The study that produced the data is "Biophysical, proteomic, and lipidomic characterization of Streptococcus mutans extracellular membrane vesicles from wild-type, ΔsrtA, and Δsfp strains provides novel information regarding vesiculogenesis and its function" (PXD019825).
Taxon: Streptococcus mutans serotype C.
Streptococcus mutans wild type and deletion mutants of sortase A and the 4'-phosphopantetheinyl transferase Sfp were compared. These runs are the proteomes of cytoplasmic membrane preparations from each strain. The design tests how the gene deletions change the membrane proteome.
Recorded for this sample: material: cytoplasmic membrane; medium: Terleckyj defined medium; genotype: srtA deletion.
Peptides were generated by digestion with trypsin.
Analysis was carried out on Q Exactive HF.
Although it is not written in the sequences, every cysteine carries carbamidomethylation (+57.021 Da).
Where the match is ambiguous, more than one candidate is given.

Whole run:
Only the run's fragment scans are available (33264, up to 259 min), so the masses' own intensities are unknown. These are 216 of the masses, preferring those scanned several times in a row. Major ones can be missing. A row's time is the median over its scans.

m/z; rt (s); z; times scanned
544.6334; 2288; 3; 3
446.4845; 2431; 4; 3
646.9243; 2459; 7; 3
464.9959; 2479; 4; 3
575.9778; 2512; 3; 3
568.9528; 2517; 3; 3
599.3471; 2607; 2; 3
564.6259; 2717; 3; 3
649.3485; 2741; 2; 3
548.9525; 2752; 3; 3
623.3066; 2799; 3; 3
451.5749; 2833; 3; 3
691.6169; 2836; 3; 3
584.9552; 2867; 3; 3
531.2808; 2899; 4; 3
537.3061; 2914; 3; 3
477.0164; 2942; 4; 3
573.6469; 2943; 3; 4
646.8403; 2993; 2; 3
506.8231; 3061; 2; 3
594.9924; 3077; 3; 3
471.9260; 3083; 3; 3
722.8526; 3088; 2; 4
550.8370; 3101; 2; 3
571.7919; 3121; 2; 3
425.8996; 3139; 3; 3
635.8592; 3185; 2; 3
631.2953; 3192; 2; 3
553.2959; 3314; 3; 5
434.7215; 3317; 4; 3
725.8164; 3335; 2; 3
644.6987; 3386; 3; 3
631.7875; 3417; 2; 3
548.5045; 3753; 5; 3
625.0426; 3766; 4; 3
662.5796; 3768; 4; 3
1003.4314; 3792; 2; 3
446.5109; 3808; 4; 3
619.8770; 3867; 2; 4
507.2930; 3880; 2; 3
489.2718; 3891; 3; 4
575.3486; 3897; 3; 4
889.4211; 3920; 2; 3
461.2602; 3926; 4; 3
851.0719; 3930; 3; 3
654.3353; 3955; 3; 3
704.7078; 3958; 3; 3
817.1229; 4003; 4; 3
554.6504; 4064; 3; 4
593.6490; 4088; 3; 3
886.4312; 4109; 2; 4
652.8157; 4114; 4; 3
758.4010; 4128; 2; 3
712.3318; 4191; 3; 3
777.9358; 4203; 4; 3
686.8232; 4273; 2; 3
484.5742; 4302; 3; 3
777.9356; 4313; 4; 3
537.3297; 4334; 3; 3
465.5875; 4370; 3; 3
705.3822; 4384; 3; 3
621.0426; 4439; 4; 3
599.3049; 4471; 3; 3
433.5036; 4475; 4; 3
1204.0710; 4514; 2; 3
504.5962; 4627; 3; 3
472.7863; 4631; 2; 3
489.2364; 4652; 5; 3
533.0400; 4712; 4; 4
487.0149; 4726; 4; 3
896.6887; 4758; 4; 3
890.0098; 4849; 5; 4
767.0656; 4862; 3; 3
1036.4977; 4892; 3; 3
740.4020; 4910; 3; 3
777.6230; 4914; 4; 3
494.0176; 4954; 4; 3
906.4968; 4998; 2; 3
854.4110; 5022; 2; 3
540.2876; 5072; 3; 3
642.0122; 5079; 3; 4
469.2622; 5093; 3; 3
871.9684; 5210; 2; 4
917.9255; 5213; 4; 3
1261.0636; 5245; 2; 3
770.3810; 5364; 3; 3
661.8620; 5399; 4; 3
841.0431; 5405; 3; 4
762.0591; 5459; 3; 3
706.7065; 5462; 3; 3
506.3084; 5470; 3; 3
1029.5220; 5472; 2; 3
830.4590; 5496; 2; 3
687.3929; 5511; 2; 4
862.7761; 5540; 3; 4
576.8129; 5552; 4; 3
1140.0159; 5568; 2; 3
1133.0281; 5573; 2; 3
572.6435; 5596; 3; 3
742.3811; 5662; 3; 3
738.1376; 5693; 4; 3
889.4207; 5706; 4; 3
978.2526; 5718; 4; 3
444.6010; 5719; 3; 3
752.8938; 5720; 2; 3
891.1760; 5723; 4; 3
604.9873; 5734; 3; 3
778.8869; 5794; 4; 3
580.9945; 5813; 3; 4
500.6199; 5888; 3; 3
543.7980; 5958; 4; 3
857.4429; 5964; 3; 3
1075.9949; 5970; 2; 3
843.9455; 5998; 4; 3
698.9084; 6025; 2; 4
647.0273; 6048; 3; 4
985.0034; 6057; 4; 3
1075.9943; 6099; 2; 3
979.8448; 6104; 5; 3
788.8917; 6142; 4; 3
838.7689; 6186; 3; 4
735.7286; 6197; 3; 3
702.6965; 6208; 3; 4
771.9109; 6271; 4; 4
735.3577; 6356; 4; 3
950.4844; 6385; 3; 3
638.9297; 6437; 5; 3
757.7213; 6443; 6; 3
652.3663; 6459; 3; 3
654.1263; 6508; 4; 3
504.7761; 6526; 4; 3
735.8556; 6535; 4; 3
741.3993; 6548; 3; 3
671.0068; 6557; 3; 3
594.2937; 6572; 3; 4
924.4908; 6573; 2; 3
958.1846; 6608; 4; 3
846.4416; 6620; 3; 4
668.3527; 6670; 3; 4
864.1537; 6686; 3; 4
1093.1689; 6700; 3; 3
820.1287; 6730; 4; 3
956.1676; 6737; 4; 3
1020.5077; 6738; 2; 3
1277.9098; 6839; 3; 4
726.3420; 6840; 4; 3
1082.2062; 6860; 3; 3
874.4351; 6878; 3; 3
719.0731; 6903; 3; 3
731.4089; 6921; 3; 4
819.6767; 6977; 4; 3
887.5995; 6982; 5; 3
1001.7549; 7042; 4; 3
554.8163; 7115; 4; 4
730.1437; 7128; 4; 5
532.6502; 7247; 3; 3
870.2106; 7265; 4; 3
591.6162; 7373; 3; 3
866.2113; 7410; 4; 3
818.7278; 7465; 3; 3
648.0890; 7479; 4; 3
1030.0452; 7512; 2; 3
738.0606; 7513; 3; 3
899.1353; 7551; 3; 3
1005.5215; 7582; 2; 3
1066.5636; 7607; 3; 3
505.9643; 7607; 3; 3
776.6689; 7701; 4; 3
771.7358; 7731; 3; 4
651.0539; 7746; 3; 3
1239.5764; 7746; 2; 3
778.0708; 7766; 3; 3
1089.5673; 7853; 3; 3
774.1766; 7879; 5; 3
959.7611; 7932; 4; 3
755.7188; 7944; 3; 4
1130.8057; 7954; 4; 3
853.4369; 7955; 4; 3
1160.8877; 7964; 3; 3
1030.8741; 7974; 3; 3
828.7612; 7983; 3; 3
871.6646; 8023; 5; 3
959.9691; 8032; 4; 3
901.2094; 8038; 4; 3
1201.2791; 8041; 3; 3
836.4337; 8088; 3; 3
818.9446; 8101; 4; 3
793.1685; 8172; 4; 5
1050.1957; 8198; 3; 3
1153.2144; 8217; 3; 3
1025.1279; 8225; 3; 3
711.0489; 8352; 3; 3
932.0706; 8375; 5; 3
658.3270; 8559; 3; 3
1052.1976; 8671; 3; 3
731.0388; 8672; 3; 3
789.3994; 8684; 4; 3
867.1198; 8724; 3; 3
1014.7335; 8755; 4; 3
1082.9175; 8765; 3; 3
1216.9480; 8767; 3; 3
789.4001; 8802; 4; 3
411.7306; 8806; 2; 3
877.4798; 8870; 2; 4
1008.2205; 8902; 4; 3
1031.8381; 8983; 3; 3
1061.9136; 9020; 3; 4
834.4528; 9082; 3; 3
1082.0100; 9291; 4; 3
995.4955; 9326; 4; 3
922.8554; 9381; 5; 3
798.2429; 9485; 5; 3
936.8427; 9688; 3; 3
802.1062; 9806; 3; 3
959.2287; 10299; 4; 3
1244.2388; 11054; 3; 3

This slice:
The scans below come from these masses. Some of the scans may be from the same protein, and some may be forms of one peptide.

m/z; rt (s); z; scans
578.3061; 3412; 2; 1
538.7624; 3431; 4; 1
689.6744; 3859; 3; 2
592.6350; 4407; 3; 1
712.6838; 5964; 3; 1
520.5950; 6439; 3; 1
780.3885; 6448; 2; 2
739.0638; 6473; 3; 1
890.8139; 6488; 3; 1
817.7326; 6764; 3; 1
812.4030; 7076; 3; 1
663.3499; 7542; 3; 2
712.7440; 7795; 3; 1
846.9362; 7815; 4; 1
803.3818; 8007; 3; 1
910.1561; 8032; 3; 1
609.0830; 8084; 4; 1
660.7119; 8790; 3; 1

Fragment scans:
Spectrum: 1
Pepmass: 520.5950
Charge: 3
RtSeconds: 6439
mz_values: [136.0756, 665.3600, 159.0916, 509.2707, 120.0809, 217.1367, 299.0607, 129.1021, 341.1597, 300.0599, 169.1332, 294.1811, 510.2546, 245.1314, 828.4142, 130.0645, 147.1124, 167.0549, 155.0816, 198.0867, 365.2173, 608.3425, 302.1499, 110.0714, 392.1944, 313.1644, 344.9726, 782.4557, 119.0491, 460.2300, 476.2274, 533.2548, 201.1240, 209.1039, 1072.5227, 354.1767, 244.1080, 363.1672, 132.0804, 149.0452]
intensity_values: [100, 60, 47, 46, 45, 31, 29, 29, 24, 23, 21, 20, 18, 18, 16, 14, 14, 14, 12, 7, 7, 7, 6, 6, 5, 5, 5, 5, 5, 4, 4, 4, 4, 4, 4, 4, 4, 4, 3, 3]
Rank 1: IMFPGWYGVGSAFK
Confidence: 0.99
Source protein: Phosphoenolpyruvate carboxylase (ppc, Q8DV10)
Matched peaks: y1+ = 147.1124; y2+ = 294.1811; y3+ = 365.2173; y5+ = 509.2707; y6+ = 608.3425; y7+ = 665.3600; b2+ = 245.1314; y1-H2O+ = 129.1021; a2+ = 217.1367; internal PG = 155.0816; internal GW = 244.1080; internal FPG = 302.1499; internal PGW = 341.1597; internal GSAF = 363.1672; F immonium = 120.0809; Y immonium = 136.0756; W immonium = 159.0916

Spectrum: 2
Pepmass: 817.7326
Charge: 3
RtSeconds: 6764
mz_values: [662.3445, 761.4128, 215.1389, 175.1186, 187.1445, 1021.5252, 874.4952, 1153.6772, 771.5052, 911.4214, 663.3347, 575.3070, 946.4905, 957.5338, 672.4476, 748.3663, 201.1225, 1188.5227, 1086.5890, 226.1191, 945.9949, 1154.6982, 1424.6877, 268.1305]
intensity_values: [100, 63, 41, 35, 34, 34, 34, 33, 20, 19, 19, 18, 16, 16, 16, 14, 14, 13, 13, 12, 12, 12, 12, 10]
Rank 1: YGNKDVAYYNLEM[Oxidation]LVSATLDR
Confidence: 0.90
Source protein: Phosphoenolpyruvate carboxylase (ppc, Q8DV10)
Matched peaks: y1+ = 175.1186; y5+ = 575.3070; y6+ = 662.3445; y7+ = 761.4128; y8+ = 874.4952; y9+ = 1021.5252; b7+ = 748.3663; b8+ = 911.4214; b10+ = 1188.5227; y9-CH4SO+ = 957.5338; internal TL-CO = 187.1445; internal TL = 215.1389

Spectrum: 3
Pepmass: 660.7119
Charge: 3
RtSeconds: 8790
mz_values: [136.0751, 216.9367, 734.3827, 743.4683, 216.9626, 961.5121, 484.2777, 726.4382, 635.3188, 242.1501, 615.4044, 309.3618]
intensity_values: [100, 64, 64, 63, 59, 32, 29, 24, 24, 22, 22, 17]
Rank 1: LPYFNVLNYIQIELIK
Confidence: 0.90
Source protein: Phosphoenolpyruvate carboxylase (ppc, Q8DV10)
Matched peaks: y5+ = 615.4044; y6+ = 743.4683; b5+ = 635.3188; b6+ = 734.3827; b8+ = 961.5121; y6-NH3+ = 726.4382; internal IQ = 242.1501; internal IQIE = 484.2777; Y immonium = 136.0751

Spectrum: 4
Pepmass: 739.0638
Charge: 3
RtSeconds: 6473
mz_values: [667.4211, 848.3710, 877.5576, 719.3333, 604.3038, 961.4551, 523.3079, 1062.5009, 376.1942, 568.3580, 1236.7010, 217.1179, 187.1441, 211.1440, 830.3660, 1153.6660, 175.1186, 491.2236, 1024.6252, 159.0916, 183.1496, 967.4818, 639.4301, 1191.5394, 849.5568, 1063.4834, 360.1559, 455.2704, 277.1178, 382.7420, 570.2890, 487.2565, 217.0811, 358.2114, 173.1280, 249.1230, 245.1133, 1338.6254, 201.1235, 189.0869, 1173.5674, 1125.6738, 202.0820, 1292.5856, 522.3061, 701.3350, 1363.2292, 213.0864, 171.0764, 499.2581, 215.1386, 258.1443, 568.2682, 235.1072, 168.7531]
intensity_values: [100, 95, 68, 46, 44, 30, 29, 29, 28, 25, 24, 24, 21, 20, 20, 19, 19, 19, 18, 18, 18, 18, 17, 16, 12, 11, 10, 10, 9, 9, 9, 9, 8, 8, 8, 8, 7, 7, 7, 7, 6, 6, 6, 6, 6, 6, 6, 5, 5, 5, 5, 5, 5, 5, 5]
Rank 1: ARVQIVPLFETIEDLDNSR
Confidence: 0.99
Source protein: Phosphoenolpyruvate carboxylase (ppc, Q8DV10)
Matched peaks: y1+ = 175.1186; y3+ = 376.1942; y4+ = 491.2236; y5+ = 604.3038; y6+ = 719.3333; y7+ = 848.3710; y8+ = 961.4551; y9+ = 1062.5009; y10+ = 1191.5394; y11+ = 1338.6254; b4+ = 455.2704; b5+ = 568.3580; b6+ = 667.4211; b7++ = 382.7420; b8+ = 877.5576; b9+ = 1024.6252; b10+ = 1153.6660; y7-H2O+ = 830.3660; b11-H2O+ = 1236.7010; a6+ = 639.4301; a10+ = 1125.6738; internal PL-CO = 183.1496; internal TI-CO = 187.1441; internal NS = 202.0820; internal PL = 211.1440; internal TI = 215.1386; internal FE-CO = 249.1230; internal FE = 277.1178; internal PLF = 358.2114; internal PLFE = 487.2565

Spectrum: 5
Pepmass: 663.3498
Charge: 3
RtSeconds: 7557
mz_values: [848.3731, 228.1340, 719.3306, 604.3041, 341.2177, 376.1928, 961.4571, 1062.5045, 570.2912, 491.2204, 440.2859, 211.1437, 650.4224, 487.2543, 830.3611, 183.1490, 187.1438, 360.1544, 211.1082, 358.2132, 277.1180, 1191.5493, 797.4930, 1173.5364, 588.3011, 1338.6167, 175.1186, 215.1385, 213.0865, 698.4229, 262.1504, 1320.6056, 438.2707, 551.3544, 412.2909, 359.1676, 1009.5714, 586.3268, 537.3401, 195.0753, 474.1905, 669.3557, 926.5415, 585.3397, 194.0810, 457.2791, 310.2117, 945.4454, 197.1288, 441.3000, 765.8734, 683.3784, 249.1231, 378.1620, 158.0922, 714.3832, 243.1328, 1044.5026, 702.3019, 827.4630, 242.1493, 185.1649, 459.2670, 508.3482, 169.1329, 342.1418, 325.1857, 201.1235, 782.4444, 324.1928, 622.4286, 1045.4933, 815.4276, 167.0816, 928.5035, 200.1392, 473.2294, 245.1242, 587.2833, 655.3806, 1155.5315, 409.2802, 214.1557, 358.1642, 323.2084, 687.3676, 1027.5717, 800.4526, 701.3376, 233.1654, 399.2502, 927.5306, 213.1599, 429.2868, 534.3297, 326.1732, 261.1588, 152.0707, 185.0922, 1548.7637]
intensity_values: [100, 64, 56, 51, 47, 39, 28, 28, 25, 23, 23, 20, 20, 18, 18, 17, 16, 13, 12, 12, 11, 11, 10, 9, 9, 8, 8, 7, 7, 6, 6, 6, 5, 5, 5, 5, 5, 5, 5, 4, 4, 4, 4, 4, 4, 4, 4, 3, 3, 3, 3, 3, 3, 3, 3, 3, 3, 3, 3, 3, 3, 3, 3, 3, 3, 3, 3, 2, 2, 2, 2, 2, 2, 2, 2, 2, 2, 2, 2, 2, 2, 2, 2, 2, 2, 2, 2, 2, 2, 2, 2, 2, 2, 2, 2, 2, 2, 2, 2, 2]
Compared with scan 4, this peptide measures about 227.14 Da lighter. Recurring here: that scan's y4+, y5+, y6+, y7+, y8+, y9+, y10+ and y11+. Shifted by that mass: that scan's b4+ to 228.1340 (b2+ here), b5+ to 341.2177 (b3+ here), b6+ to 440.2859 (b4+ here), b8+ to 650.4224 (b6+ here), b9+ to 797.4930 (b7+ here).
Rank 1: VQIVPLFETIEDLDNSR
Confidence: 0.99
Source protein: Phosphoenolpyruvate carboxylase (ppc, Q8DV10)
Matched peaks: y1+ = 175.1186; y2+ = 262.1504; y3+ = 376.1928; y4+ = 491.2204; y5+ = 604.3041; y6+ = 719.3306; y7+ = 848.3731; y8+ = 961.4571; y9+ = 1062.5045; y10+ = 1191.5493; y11+ = 1338.6167; y13+ = 1548.7637; b2+ = 228.1340; b3+ = 341.2177; b4+ = 440.2859; b5+ = 537.3401; b6+ = 650.4224; b7+ = 797.4930; b8+ = 926.5415; b9+ = 1027.5717; y1-NH3+ = 158.0922; y2-NH3+ = 245.1242; y3-NH3+ = 359.1676; y4-NH3+ = 474.1905; y5-NH3+ = 587.2833; y6-NH3+ = 702.3019; y7-H2O+ = 830.3611; y9-H2O+ = 1044.5026; y10-H2O+ = 1173.5364; y11-H2O+ = 1320.6056; y13-H2O++ = 765.8734; b2-NH3+ = 211.1082; b3-H2O+ = 323.2084; b3-NH3+ = 324.1928; b9-H2O+ = 1009.5714; a2+ = 200.1392; a4+ = 412.2909; a6+ = 622.4286; internal VP-CO = 169.1329; internal PL-CO = 183.1490; internal IV-CO = 185.1649; internal TI-CO = 187.1438; internal VP = 197.1288; internal PL = 211.1437; internal IV = 213.1599; internal QI-CO = 214.1557; internal TI = 215.1385; internal LF-CO = 233.1654; internal QI = 242.1493; internal IE = 243.1328; internal FE-CO = 249.1231; internal LF = 261.1588; internal FE = 277.1180; internal IVP = 310.2117; internal PLF = 358.2132; internal QIVP = 438.2707; internal VPLF = 457.2791; internal PLFE = 487.2543; internal PLFET = 588.3011

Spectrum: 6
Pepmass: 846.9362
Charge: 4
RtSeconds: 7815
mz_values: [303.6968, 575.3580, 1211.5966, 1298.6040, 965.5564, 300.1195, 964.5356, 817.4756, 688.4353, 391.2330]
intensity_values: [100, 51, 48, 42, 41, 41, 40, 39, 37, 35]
Rank 1: DALGEDVIKQHIISHTESISDMFELAIMLK isolated at M+1
Confidence: 0.60
Source protein: Phosphoenolpyruvate carboxylase (ppc, Q8DV10), if the peptide is right
Matched peaks: y3+ = 391.2330; y5+ = 575.3580; y6+ = 688.4353; y7+ = 817.4756; y8+ = 964.5356

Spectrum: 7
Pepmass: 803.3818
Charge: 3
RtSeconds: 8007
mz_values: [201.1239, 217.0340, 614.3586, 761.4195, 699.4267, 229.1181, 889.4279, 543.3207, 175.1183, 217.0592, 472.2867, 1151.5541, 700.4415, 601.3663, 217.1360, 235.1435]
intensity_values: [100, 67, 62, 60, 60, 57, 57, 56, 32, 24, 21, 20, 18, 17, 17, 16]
Rank 1: DLVFGNEHFYDYFFAASPIR
Confidence: 0.90
Source protein: Phosphoenolpyruvate carboxylase (ppc, Q8DV10)
Matched peaks: y1+ = 175.1183; y4+ = 472.2867; y5+ = 543.3207; y6+ = 614.3586; y7+ = 761.4195; b2+ = 229.1181; a2+ = 201.1239

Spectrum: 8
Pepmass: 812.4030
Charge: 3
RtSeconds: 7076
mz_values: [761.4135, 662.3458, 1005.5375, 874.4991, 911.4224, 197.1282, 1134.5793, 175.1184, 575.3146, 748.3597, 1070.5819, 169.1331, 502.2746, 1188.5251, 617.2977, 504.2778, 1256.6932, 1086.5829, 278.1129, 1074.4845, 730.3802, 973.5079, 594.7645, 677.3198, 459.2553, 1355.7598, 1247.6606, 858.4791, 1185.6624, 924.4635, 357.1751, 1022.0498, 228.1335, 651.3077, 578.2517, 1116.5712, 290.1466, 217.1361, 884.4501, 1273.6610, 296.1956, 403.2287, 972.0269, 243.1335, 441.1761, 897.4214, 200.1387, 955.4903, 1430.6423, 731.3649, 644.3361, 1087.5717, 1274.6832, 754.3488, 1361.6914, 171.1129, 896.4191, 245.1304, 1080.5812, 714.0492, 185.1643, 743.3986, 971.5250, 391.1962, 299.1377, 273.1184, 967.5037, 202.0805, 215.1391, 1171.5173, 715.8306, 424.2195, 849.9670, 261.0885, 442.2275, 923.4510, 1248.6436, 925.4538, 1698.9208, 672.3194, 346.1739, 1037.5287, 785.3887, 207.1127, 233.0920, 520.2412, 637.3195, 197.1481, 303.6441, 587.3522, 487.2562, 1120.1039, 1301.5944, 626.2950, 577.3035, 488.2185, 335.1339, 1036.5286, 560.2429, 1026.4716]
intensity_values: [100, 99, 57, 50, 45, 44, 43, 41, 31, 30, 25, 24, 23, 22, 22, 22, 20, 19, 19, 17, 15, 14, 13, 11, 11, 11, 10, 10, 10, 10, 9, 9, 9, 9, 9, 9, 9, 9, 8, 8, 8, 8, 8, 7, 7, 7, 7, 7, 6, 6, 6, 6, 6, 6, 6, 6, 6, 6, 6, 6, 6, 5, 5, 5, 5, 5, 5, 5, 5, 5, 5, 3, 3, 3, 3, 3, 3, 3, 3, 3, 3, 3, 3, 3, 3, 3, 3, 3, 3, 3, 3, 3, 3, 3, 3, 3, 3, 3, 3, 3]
Against scan 2, this peptide measures about 15.99 Da lighter. The peaks in common include that scan's b7+, b8+, b10+, y1+, y5+, y6+, y7+ and y8+. Moved by the same mass: that scan's y9+ to 1005.5375.
Rank 1: YGNKDVAYYNLEMLVSATLDR
Confidence: 0.98
Source protein: Phosphoenolpyruvate carboxylase (ppc, Q8DV10)
Matched peaks: y1+ = 175.1184; y2+ = 290.1466; y3+ = 403.2287; y4+ = 504.2778; y5+ = 575.3146; y6+ = 662.3458; y7+ = 761.4135; y8+ = 874.4991; y9+ = 1005.5375; y10+ = 1134.5793; y11+ = 1247.6606; y12+ = 1361.6914; b3+ = 335.1339; b5+ = 578.2517; b6+ = 677.3198; b7+ = 748.3597; b8+ = 911.4224; b9+ = 1074.4845; b10+ = 1188.5251; b10++ = 594.7645; b11+ = 1301.5944; b11++ = 651.3077; b12+ = 1430.6423; b12++ = 715.8306; y2-NH3+ = 273.1184; y4-NH3+ = 487.2562; y6-H2O+ = 644.3361; y7-H2O+ = 743.3986; y10-H2O+ = 1116.5712; b5-H2O+ = 560.2429; b10-NH3+ = 1171.5173; internal VA = 171.1129; internal TL-H2O = 197.1282; internal NL-CO = 200.1387; internal TL = 215.1391; internal ML-CO = 217.1361; internal NL = 228.1335; internal LE = 243.1335; internal ML = 245.1304; internal EM = 261.0885; internal YN = 278.1129; internal NLE = 357.1751; internal YNL = 391.1962; internal YYN = 441.1761; internal NLEM = 488.2185; internal YNLE = 520.2412

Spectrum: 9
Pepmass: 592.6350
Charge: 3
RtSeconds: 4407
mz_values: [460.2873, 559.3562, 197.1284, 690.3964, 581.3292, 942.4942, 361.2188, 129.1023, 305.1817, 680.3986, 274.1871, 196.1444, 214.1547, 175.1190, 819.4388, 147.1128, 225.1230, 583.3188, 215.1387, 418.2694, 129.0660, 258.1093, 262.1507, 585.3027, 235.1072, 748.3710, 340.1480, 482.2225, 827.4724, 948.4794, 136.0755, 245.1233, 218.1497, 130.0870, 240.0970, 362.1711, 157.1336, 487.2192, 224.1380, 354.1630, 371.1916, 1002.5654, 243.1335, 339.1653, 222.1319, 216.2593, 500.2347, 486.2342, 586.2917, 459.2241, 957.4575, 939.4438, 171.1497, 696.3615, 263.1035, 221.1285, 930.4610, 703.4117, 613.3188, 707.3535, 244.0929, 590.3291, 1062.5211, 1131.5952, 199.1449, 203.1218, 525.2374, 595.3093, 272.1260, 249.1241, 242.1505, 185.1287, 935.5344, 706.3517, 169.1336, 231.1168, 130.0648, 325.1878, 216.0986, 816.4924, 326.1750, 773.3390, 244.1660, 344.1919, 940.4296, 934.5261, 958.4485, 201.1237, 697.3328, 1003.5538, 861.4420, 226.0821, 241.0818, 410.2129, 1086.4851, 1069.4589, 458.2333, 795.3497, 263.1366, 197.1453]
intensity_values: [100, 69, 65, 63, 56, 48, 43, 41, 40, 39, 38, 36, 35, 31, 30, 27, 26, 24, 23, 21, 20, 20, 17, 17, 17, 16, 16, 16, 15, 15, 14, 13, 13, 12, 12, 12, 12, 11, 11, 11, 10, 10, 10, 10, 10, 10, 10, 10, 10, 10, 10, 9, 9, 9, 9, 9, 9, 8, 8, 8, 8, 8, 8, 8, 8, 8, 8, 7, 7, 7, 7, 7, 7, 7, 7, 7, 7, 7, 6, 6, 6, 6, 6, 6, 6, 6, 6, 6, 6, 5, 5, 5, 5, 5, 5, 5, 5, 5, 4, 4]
Rank 1: EIEQLTNEEMVVVSR
Confidence: 0.99
Source protein: Phosphoenolpyruvate carboxylase (ppc, Q8DV10)
Matched peaks: y1+ = 175.1190; y2+ = 262.1507; y3+ = 361.2188; y4+ = 460.2873; y5+ = 559.3562; y6+ = 690.3964; y7+ = 819.4388; y8+ = 948.4794; y9+ = 1062.5211; b2+ = 243.1335; b4+ = 500.2347; b5+ = 613.3188; b8+ = 957.4575; b9+ = 1086.4851; y2-NH3+ = 245.1233; y3-NH3+ = 344.1919; y4-NH3++ = 222.1319; b2-H2O+ = 225.1230; b3-H2O+ = 354.1630; b4-H2O+ = 482.2225; b5-H2O+ = 595.3093; b6-H2O+ = 696.3615; b6-NH3+ = 697.3328; b8-H2O+ = 939.4438; b8-NH3+ = 940.4296; b9-NH3+ = 1069.4589; a2+ = 215.1387; internal IEQ = 371.1916; internal EMVV = 459.2241

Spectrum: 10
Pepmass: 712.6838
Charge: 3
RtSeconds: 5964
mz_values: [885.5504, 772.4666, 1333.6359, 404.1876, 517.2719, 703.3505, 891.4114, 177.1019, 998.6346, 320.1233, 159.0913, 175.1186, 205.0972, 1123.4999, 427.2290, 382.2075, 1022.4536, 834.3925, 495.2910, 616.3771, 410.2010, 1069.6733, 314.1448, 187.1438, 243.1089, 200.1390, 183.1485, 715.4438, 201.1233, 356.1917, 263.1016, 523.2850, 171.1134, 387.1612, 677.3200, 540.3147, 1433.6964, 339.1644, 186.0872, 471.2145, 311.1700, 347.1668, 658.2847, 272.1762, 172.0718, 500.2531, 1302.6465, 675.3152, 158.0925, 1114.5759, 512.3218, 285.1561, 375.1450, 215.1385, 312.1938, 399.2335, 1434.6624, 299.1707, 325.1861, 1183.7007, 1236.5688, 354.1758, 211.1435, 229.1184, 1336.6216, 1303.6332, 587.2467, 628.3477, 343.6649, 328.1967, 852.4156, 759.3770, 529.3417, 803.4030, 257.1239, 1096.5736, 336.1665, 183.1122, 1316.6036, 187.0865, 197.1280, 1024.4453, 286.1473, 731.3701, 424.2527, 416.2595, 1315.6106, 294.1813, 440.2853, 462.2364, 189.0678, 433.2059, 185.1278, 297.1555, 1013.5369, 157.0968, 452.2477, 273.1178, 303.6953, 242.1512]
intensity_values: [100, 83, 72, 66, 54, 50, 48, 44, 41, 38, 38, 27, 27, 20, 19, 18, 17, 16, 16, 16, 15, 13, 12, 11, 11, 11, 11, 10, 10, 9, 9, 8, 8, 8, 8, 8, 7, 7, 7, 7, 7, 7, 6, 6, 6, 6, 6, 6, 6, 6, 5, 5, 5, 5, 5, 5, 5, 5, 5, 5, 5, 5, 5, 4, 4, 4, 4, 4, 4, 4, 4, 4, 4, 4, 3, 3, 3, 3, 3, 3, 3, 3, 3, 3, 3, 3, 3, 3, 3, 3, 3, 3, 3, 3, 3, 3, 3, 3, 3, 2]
Rank 1: GFDLGNAKPITMGMWIGGDR
Confidence: 0.99
Source protein: Phosphoenolpyruvate carboxylase (ppc, Q8DV10)
Matched peaks: y1+ = 175.1186; y3+ = 347.1668; y4+ = 404.1876; y5+ = 517.2719; y6+ = 703.3505; y7+ = 834.3925; y8+ = 891.4114; y9+ = 1022.4536; y10+ = 1123.4999; y12+ = 1333.6359; y13++ = 731.3701; y16++ = 852.4156; b2+ = 205.0972; b3+ = 320.1233; b4+ = 433.2059; b8+ = 803.4030; b10+ = 1013.5369; b13+ = 1302.6465; b14+ = 1433.6964; y1-NH3+ = 158.0925; y2-NH3+ = 273.1178; y4-NH3+ = 387.1612; y6-NH3++ = 343.6649; y12-NH3+ = 1316.6036; b2-H2O+ = 187.0865; b6-NH3+ = 587.2467; b7-NH3+ = 658.2847; b11-H2O+ = 1096.5736; a2+ = 177.1019; internal GN = 172.0718; internal PI-CO = 183.1485; internal NA = 186.0872; internal IT-CO = 187.1438; internal MG = 189.0678; internal IT-H2O = 197.1280; internal AK = 200.1390; internal DL-CO = 201.1233; internal PI = 211.1435; internal IT = 215.1385; internal DL = 229.1184; internal GNA = 243.1089; internal FD = 263.1016; internal LGN = 285.1561; internal PIT-H2O = 294.1813; internal PIT = 312.1938; internal GMW = 375.1450; internal KPIT = 440.2853; internal PITMG = 500.2531; W immonium = 159.0913
Likely also present: LGANAILGVSIAVAR (2+, m/z 712.93): b2+ = 171.1134; b3+ = 242.1512; b4+ = 356.1917; y4+ = 416.2595; b5+ = 427.2290; y5+ = 529.3417; b6+ = 540.3147; y6+ = 616.3771; y7+ = 715.4438; y8+ = 772.4666; y9+ = 885.5504; y10+ = 998.6346; y11+ = 1069.6733

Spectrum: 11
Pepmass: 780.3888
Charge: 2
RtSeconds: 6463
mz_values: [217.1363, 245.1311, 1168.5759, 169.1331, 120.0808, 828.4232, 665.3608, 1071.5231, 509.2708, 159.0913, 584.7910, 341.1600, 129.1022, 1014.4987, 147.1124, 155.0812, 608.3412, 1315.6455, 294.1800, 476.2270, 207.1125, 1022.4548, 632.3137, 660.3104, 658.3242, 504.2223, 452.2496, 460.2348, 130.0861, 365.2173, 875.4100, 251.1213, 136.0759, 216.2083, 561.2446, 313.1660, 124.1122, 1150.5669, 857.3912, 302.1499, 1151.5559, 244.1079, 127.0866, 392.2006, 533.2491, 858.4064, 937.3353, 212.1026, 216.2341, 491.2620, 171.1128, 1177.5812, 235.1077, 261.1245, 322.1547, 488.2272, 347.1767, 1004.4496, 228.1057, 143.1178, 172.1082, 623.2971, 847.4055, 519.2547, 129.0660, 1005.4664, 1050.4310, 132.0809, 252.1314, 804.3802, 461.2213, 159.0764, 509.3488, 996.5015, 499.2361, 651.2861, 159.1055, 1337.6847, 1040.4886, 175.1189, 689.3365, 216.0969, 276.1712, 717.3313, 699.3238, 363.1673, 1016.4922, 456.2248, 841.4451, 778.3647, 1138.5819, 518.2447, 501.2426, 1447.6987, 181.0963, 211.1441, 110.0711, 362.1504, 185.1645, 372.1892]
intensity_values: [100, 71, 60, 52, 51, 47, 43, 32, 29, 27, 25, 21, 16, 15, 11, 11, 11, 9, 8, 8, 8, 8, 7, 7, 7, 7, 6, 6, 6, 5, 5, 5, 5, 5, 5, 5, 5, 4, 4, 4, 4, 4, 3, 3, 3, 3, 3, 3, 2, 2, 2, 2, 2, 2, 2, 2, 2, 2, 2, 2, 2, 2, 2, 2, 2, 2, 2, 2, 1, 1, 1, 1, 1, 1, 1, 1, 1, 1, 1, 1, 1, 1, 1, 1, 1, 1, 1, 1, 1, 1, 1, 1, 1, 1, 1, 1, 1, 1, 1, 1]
Same neutral mass as scan 1, in a different charge state and at about the same time. Recurring here: that scan's b2+, y1+, y2+, y3+, y5+, y6+ and y7+.
Rank 1: IMFPGWYGVGSAFK
Confidence: 0.99
Source protein: Phosphoenolpyruvate carboxylase (ppc, Q8DV10)
Matched peaks: y1+ = 147.1124; y2+ = 294.1800; y3+ = 365.2173; y4+ = 452.2496; y5+ = 509.2708; y6+ = 608.3412; y7+ = 665.3608; y8+ = 828.4232; y9+ = 1014.4987; y10+ = 1071.5231; y11+ = 1168.5759; y11++ = 584.7910; y12+ = 1315.6455; y12++ = 658.3242; b2+ = 245.1311; b3+ = 392.2006; y1-H2O+ = 129.1022; y1-NH3+ = 130.0861; y2-H2O+ = 276.1712; y5-H2O+ = 491.2620; y9-NH3++ = 499.2361; y11-H2O+ = 1150.5669; y11-NH3+ = 1151.5559; a2+ = 217.1363; internal PG-CO = 127.0866; internal PG = 155.0812; internal SA = 159.0764; internal GSA = 216.0969; internal GW = 244.1079; internal FPG = 302.1499; internal PGW = 341.1600; internal GSAF = 363.1673; internal FPGW = 488.2272; internal PGWY = 504.2223; internal PGWYG = 561.2446; internal PGWYGV = 660.3104; F immonium = 120.0808; Y immonium = 136.0759; W immonium = 159.0913

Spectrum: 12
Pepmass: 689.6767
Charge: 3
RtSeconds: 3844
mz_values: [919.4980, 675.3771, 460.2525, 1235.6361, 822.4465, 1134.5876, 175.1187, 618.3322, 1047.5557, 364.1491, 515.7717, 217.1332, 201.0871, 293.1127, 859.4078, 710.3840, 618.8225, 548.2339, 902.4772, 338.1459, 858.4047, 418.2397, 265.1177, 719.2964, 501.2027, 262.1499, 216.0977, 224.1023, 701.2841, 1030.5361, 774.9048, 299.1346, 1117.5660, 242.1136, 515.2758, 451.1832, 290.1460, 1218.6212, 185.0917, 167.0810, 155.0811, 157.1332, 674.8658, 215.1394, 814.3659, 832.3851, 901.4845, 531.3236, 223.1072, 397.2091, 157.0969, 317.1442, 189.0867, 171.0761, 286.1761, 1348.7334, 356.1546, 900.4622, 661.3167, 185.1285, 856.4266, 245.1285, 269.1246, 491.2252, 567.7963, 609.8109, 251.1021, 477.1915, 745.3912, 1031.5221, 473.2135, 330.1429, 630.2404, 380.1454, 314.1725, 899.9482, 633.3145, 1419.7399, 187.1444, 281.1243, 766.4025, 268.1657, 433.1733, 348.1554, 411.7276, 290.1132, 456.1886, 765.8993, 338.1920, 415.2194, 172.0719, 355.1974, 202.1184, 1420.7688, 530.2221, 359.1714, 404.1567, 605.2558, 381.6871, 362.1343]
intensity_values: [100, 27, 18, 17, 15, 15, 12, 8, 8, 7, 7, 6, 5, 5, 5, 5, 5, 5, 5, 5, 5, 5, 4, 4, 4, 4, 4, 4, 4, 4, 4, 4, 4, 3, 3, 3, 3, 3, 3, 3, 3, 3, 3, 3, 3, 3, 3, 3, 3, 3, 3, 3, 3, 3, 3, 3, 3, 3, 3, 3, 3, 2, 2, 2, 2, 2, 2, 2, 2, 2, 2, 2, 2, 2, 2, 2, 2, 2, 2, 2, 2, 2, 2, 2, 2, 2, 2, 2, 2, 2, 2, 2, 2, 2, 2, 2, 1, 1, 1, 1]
Rank 1: GGGPSYEAITSQPFGSIKDR
Confidence: 0.99
Source protein: Phosphoenolpyruvate carboxylase (ppc, Q8DV10)
Matched peaks: y1+ = 175.1187; y2+ = 290.1460; y3+ = 418.2397; y4+ = 531.3236; y6+ = 675.3771; y6++ = 338.1920; y7+ = 822.4465; y7++ = 411.7276; y8+ = 919.4980; y8++ = 460.2525; y9+ = 1047.5557; y10+ = 1134.5876; y10++ = 567.7963; y11+ = 1235.6361; y12+ = 1348.7334; y12++ = 674.8658; y13+ = 1419.7399; y13++ = 710.3840; y14++ = 774.9048; y15++ = 856.4266; y16++ = 899.9482; b3+ = 172.0719; b4+ = 269.1246; b5+ = 356.1546; b8+ = 719.2964; b9+ = 832.3851; y8-H2O+ = 901.4845; y8-NH3+ = 902.4772; y9-NH3+ = 1030.5361; y9-H2O++ = 515.2758; y9-NH3++ = 515.7717; y10-NH3+ = 1117.5660; y11-NH3+ = 1218.6212; y11-NH3++ = 609.8109; y14-H2O++ = 765.8993; b5-H2O+ = 338.1459; b6-H2O+ = 501.2027; b8-H2O+ = 701.2841; b9-H2O+ = 814.3659; internal GP = 155.0811; internal PS-CO = 157.0969; internal AI-CO = 157.1332; internal PS-H2O = 167.0810; internal TS-H2O = 171.0761; internal PS = 185.0917; internal AI = 185.1285; internal IT-CO = 187.1444; internal TS = 189.0867; internal EA = 201.0871; internal IT = 215.1394; internal SQ = 216.0977; internal PF-CO = 217.1332; internal SY-CO = 223.1072; internal GPS-H2O = 224.1023; internal GPS = 242.1136; internal PF = 245.1285; internal SY = 251.1021; internal YE-CO = 265.1177; internal AIT-H2O = 268.1657; internal AIT = 286.1761; internal YE = 293.1127; internal GGPS = 299.1346; internal EAI = 314.1725; internal TSQ = 317.1442; internal PSY-H2O = 330.1429; internal PSY = 348.1554; internal SYE-H2O = 362.1343; internal YEA = 364.1491; internal SYE = 380.1454; internal EAIT = 415.2194; internal SYEA = 451.1832; internal PSYEA = 548.2339; internal PSYEAI = 661.3167; y14-H2O++ isotope = 766.4025

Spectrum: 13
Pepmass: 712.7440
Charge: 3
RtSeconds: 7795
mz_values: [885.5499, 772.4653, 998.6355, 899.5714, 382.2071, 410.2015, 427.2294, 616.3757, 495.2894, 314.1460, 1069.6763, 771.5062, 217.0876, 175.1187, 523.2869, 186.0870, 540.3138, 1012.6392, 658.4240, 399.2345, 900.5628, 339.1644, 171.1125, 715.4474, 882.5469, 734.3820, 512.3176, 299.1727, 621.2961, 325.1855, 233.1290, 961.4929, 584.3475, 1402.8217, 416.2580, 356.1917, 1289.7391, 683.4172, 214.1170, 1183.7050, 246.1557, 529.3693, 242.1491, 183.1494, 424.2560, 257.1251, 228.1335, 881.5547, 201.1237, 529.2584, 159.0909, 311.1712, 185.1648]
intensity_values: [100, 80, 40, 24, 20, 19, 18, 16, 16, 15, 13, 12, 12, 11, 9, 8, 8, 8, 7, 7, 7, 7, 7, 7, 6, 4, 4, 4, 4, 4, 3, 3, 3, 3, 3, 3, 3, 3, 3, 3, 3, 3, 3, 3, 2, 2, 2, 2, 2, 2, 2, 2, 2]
Compared with scan 3, this peptide measures about 156.10 Da heavier. Shared peaks include scan 3's b6+ and b8+. Shifted by that mass: scan 3's y5+ to 771.5062 (y6+ here), y6+ to 899.5714 (y7+ here).
Rank 1: LPYFNVLNYIQIELIKR
Confidence: 0.90
Source protein: Phosphoenolpyruvate carboxylase (ppc, Q8DV10)
Matched peaks: y1+ = 175.1187; y4+ = 529.3693; y5+ = 658.4240; y6+ = 771.5062; y7+ = 899.5714; y8+ = 1012.6392; y10+ = 1289.7391; y11+ = 1402.8217; b6+ = 734.3820; b8+ = 961.4929; y7-H2O+ = 881.5547; y7-NH3+ = 882.5469; b3-H2O+ = 356.1917; a2+ = 183.1494
Likely also present: LGANAILGVSIAVAR (2+, m/z 712.93): b2+ = 171.1125; b3+ = 242.1491; y2+ = 246.1557; y4+ = 416.2580; b5+ = 427.2294; b6+ = 540.3138; y6+ = 616.3757; y7+ = 715.4474; y8+ = 772.4653; y9+ = 885.5499; y10+ = 998.6355; y12+ = 1183.7050

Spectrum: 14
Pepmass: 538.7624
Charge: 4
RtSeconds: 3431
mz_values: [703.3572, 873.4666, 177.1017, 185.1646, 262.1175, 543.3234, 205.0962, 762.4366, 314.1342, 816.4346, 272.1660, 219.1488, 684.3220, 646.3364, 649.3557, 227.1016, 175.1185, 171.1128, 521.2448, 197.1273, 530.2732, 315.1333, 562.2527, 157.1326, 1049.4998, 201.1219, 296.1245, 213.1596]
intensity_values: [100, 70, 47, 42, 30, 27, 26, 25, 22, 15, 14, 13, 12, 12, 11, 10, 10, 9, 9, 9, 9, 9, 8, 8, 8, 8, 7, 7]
Rank 1: GFDLGNAKPITMGM[Oxidation]WIGGDR
Confidence: 0.30
Alternatives: GFDLGNAKPITM[Oxidation]GMWIGGDR (confidence 0.25)
Source protein: Phosphoenolpyruvate carboxylase (ppc, Q8DV10), if the peptide is right
Matched peaks (best match): y1+ = 175.1185; y6+ = 703.3572; b2+ = 205.0962; a2+ = 177.1017

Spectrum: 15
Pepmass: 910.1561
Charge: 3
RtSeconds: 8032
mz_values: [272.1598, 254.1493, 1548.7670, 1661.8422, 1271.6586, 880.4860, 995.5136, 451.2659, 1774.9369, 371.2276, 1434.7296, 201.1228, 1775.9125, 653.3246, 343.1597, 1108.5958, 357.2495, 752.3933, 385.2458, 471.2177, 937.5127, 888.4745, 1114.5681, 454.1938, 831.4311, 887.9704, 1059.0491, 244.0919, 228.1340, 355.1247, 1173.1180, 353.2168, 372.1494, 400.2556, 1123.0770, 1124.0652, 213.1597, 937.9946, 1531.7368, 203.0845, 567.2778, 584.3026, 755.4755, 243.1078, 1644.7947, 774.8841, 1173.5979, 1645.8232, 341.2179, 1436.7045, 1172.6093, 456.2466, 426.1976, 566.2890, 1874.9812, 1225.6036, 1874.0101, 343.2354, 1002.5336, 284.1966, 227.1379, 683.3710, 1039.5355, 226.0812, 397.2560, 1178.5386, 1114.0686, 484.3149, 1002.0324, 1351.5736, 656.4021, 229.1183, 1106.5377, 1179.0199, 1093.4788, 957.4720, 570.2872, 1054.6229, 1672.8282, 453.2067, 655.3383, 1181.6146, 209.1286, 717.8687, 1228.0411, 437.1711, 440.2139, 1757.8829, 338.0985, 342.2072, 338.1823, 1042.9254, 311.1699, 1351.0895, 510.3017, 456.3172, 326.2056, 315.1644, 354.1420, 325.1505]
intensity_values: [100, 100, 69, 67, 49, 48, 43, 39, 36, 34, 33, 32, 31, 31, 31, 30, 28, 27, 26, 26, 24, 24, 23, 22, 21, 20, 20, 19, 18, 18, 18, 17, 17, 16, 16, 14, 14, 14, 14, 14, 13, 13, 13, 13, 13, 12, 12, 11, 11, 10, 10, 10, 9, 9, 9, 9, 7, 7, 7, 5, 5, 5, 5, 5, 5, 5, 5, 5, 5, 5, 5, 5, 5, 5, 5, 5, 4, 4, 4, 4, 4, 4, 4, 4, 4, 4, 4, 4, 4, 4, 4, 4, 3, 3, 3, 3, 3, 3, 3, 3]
Rank 1: ISALVQNEVILNYYIDKVSDLYR
Confidence: 0.99
Source protein: Phosphoenolpyruvate carboxylase (ppc, Q8DV10)
Matched peaks: y2+ = 338.1823; y3+ = 451.2659; y4+ = 566.2890; y5+ = 653.3246; y6+ = 752.3933; y7+ = 880.4860; y8+ = 995.5136; y9+ = 1108.5958; y10+ = 1271.6586; y11+ = 1434.7296; y11++ = 717.8687; y12+ = 1548.7670; y12++ = 774.8841; y13+ = 1661.8422; y13++ = 831.4311; y14+ = 1774.9369; y14++ = 887.9704; y15+ = 1874.0101; y15++ = 937.5127; y16++ = 1002.0324; y17++ = 1059.0491; y18++ = 1123.0770; y19++ = 1172.6093; b2+ = 201.1228; b3+ = 272.1598; b4+ = 385.2458; b5+ = 484.3149; y12-NH3+ = 1531.7368; y18-H2O++ = 1114.0686; y18-NH3++ = 1114.5681; b3-H2O+ = 254.1493; a4+ = 357.2495; a5+ = 456.3172; internal LV = 213.1597; internal NE-H2O = 226.0812; internal VQ = 228.1340; internal EV = 229.1183; internal QN = 243.1078; internal NE = 244.0919; internal ALV = 284.1966; internal NEV-H2O = 325.1505; internal LVQ = 341.2179; internal NEV = 343.1597; internal QNE-H2O = 354.1420; internal SALV = 371.2276; internal QNE = 372.1494; internal YYI = 440.2139; internal NEVI = 456.2466; internal VQNE = 471.2177; y14++ isotope = 888.4745; y16++ isotope = 1002.5336; y19++ isotope = 1173.1180

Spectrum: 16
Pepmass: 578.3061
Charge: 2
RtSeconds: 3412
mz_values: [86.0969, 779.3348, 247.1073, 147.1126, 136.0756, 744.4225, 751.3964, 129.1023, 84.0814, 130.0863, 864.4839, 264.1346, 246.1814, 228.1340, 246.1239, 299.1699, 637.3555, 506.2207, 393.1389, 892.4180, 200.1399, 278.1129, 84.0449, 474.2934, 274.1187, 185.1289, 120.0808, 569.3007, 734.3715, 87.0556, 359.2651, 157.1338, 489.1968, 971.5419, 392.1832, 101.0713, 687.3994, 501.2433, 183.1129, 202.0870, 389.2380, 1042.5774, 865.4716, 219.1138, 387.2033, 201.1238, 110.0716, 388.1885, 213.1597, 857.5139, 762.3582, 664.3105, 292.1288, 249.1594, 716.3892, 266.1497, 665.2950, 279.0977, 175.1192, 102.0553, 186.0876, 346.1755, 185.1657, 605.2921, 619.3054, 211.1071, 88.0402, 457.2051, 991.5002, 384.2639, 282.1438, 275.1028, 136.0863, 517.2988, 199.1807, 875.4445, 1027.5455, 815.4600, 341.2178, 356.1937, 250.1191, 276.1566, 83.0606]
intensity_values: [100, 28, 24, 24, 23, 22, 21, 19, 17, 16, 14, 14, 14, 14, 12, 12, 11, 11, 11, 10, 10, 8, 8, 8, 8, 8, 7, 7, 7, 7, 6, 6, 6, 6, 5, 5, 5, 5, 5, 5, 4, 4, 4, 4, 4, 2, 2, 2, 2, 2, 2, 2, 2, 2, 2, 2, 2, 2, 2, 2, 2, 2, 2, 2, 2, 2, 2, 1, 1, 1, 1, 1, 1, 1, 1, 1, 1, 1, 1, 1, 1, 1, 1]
Rank 1: QYLNYDIVK
Confidence: 0.99
Source protein: Phosphoenolpyruvate carboxylase (ppc, Q8DV10)
Matched peaks: y1+ = 147.1126; y2+ = 246.1814; y3+ = 359.2651; y4+ = 474.2934; y5+ = 637.3555; y6+ = 751.3964; y7+ = 864.4839; y8+ = 1027.5455; b2+ = 292.1288; y1-H2O+ = 129.1023; y1-NH3+ = 130.0863; y6-NH3+ = 734.3715; b2-H2O+ = 274.1187; b2-NH3+ = 275.1028; b3-H2O+ = 387.2033; b3-NH3+ = 388.1885; b4-H2O+ = 501.2433; b5-H2O+ = 664.3105; b5-NH3+ = 665.2950; b6-H2O+ = 779.3348; b7-H2O+ = 892.4180; a1+ = 101.0713; a2+ = 264.1346; p-H2O++ = 569.3007; internal IV-CO = 185.1657; internal LN-CO = 200.1399; internal IV = 213.1597; internal LN = 228.1340; internal NY-CO = 250.1191; internal NY = 278.1129; internal YD = 279.0977; internal YDI = 392.1832; internal NYD = 393.1389; internal LNYD = 506.2207; Q-NH3 immonium = 84.0449; K-NH3 immonium = 84.0814; L/I immonium = 86.0969; N immonium = 87.0556; D immonium = 88.0402; Y immonium = 136.0756

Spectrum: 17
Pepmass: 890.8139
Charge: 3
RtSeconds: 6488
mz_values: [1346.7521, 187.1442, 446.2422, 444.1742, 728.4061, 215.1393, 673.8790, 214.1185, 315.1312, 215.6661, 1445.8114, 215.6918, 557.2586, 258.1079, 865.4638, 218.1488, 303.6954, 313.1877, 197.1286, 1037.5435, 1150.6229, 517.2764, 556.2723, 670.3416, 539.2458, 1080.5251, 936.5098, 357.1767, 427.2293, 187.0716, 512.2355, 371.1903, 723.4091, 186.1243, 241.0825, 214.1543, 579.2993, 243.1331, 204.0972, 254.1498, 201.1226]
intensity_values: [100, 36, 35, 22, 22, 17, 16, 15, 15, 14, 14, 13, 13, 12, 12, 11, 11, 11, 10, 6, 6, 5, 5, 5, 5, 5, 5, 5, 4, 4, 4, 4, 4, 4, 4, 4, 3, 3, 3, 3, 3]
Rank 1: N[Deamidated]AQEILENVNVVPVLTAHPTQVQR
Confidence: 0.95
Source protein: Phosphoenolpyruvate carboxylase (ppc, Q8DV10)
Matched peaks: y6+ = 728.4061; y7+ = 865.4638; y8+ = 936.5098; y9+ = 1037.5435; y10+ = 1150.6229; y12+ = 1346.7521; y12++ = 673.8790; y13+ = 1445.8114; y13++ = 723.4091; b2+ = 187.0716; b3+ = 315.1312; b4+ = 444.1742; b5+ = 557.2586; b6+ = 670.3416; b5-H2O+ = 539.2458; internal NV-CO = 186.1243; internal LT-CO = 187.1442; internal VP = 197.1286; internal NV = 214.1185; internal LT = 215.1393; internal EI = 243.1331; internal QE = 258.1079; internal VNV = 313.1877; internal LEN = 357.1767; internal QEI = 371.1903; internal NVNV = 427.2293

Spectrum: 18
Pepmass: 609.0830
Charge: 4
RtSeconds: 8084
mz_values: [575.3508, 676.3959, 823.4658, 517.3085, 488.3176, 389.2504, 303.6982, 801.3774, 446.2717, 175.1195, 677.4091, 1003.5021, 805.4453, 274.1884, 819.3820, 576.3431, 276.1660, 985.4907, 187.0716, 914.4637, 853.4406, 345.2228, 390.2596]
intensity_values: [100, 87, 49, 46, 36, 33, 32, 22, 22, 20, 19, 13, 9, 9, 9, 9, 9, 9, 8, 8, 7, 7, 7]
Rank 1: GELGENLENLIHITINGVATGLR
Confidence: 0.60
Source protein: Phosphoenolpyruvate carboxylase (ppc, Q8DV10), if the peptide is right
Matched peaks: y1+ = 175.1195; y3+ = 345.2228; y4+ = 446.2717; y5+ = 517.3085; b2+ = 187.0716

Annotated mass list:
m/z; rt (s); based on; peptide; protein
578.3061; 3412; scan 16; QYLNYDIVK; ppc
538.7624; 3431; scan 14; GFDLGNAKPITMGM[Oxidation]WIGGDR (only a guess); ppc, if the peptide is right
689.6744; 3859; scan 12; GGGPSYEAITSQPFGSIKDR; ppc
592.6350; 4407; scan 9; EIEQLTNEEMVVVSR; ppc
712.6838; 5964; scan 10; GFDLGNAKPITMGMWIGGDR; ppc
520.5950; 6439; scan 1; IMFPGWYGVGSAFK; ppc
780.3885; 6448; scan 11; IMFPGWYGVGSAFK; ppc
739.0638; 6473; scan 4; ARVQIVPLFETIEDLDNSR; ppc
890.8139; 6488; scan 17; N[Deamidated]AQEILENVNVVPVLTAHPTQVQR; ppc
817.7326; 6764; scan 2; YGNKDVAYYNLEM[Oxidation]LVSATLDR; ppc
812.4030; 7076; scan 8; YGNKDVAYYNLEMLVSATLDR; ppc
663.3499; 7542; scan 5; VQIVPLFETIEDLDNSR; ppc
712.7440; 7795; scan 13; LPYFNVLNYIQIELIKR; ppc
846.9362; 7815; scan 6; DALGEDVIKQHIISHTESISDMFELAIMLK isolated at M+1 (uncertain); ppc, if the peptide is right
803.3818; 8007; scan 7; DLVFGNEHFYDYFFAASPIR; ppc
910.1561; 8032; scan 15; ISALVQNEVILNYYIDKVSDLYR; ppc
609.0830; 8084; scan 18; GELGENLENLIHITINGVATGLR (uncertain); ppc, if the peptide is right
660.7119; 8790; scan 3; LPYFNVLNYIQIELIK; ppc

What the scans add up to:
- Scans 1, 2, 3, 4, 5, 7, 8, 9, 10, 11, 12, 13, 15, 16 and 17: 13 peptides of Phosphoenolpyruvate carboxylase (ppc, Q8DV10). These scans cover residues 60-74, 121-144, 232-251, 264-286, 518-536, 541-549, 612-631, 645-665, 697-716, 753-766 and 862-878 of its 907 residues. Scans 6, 14 and 18 may belong here too.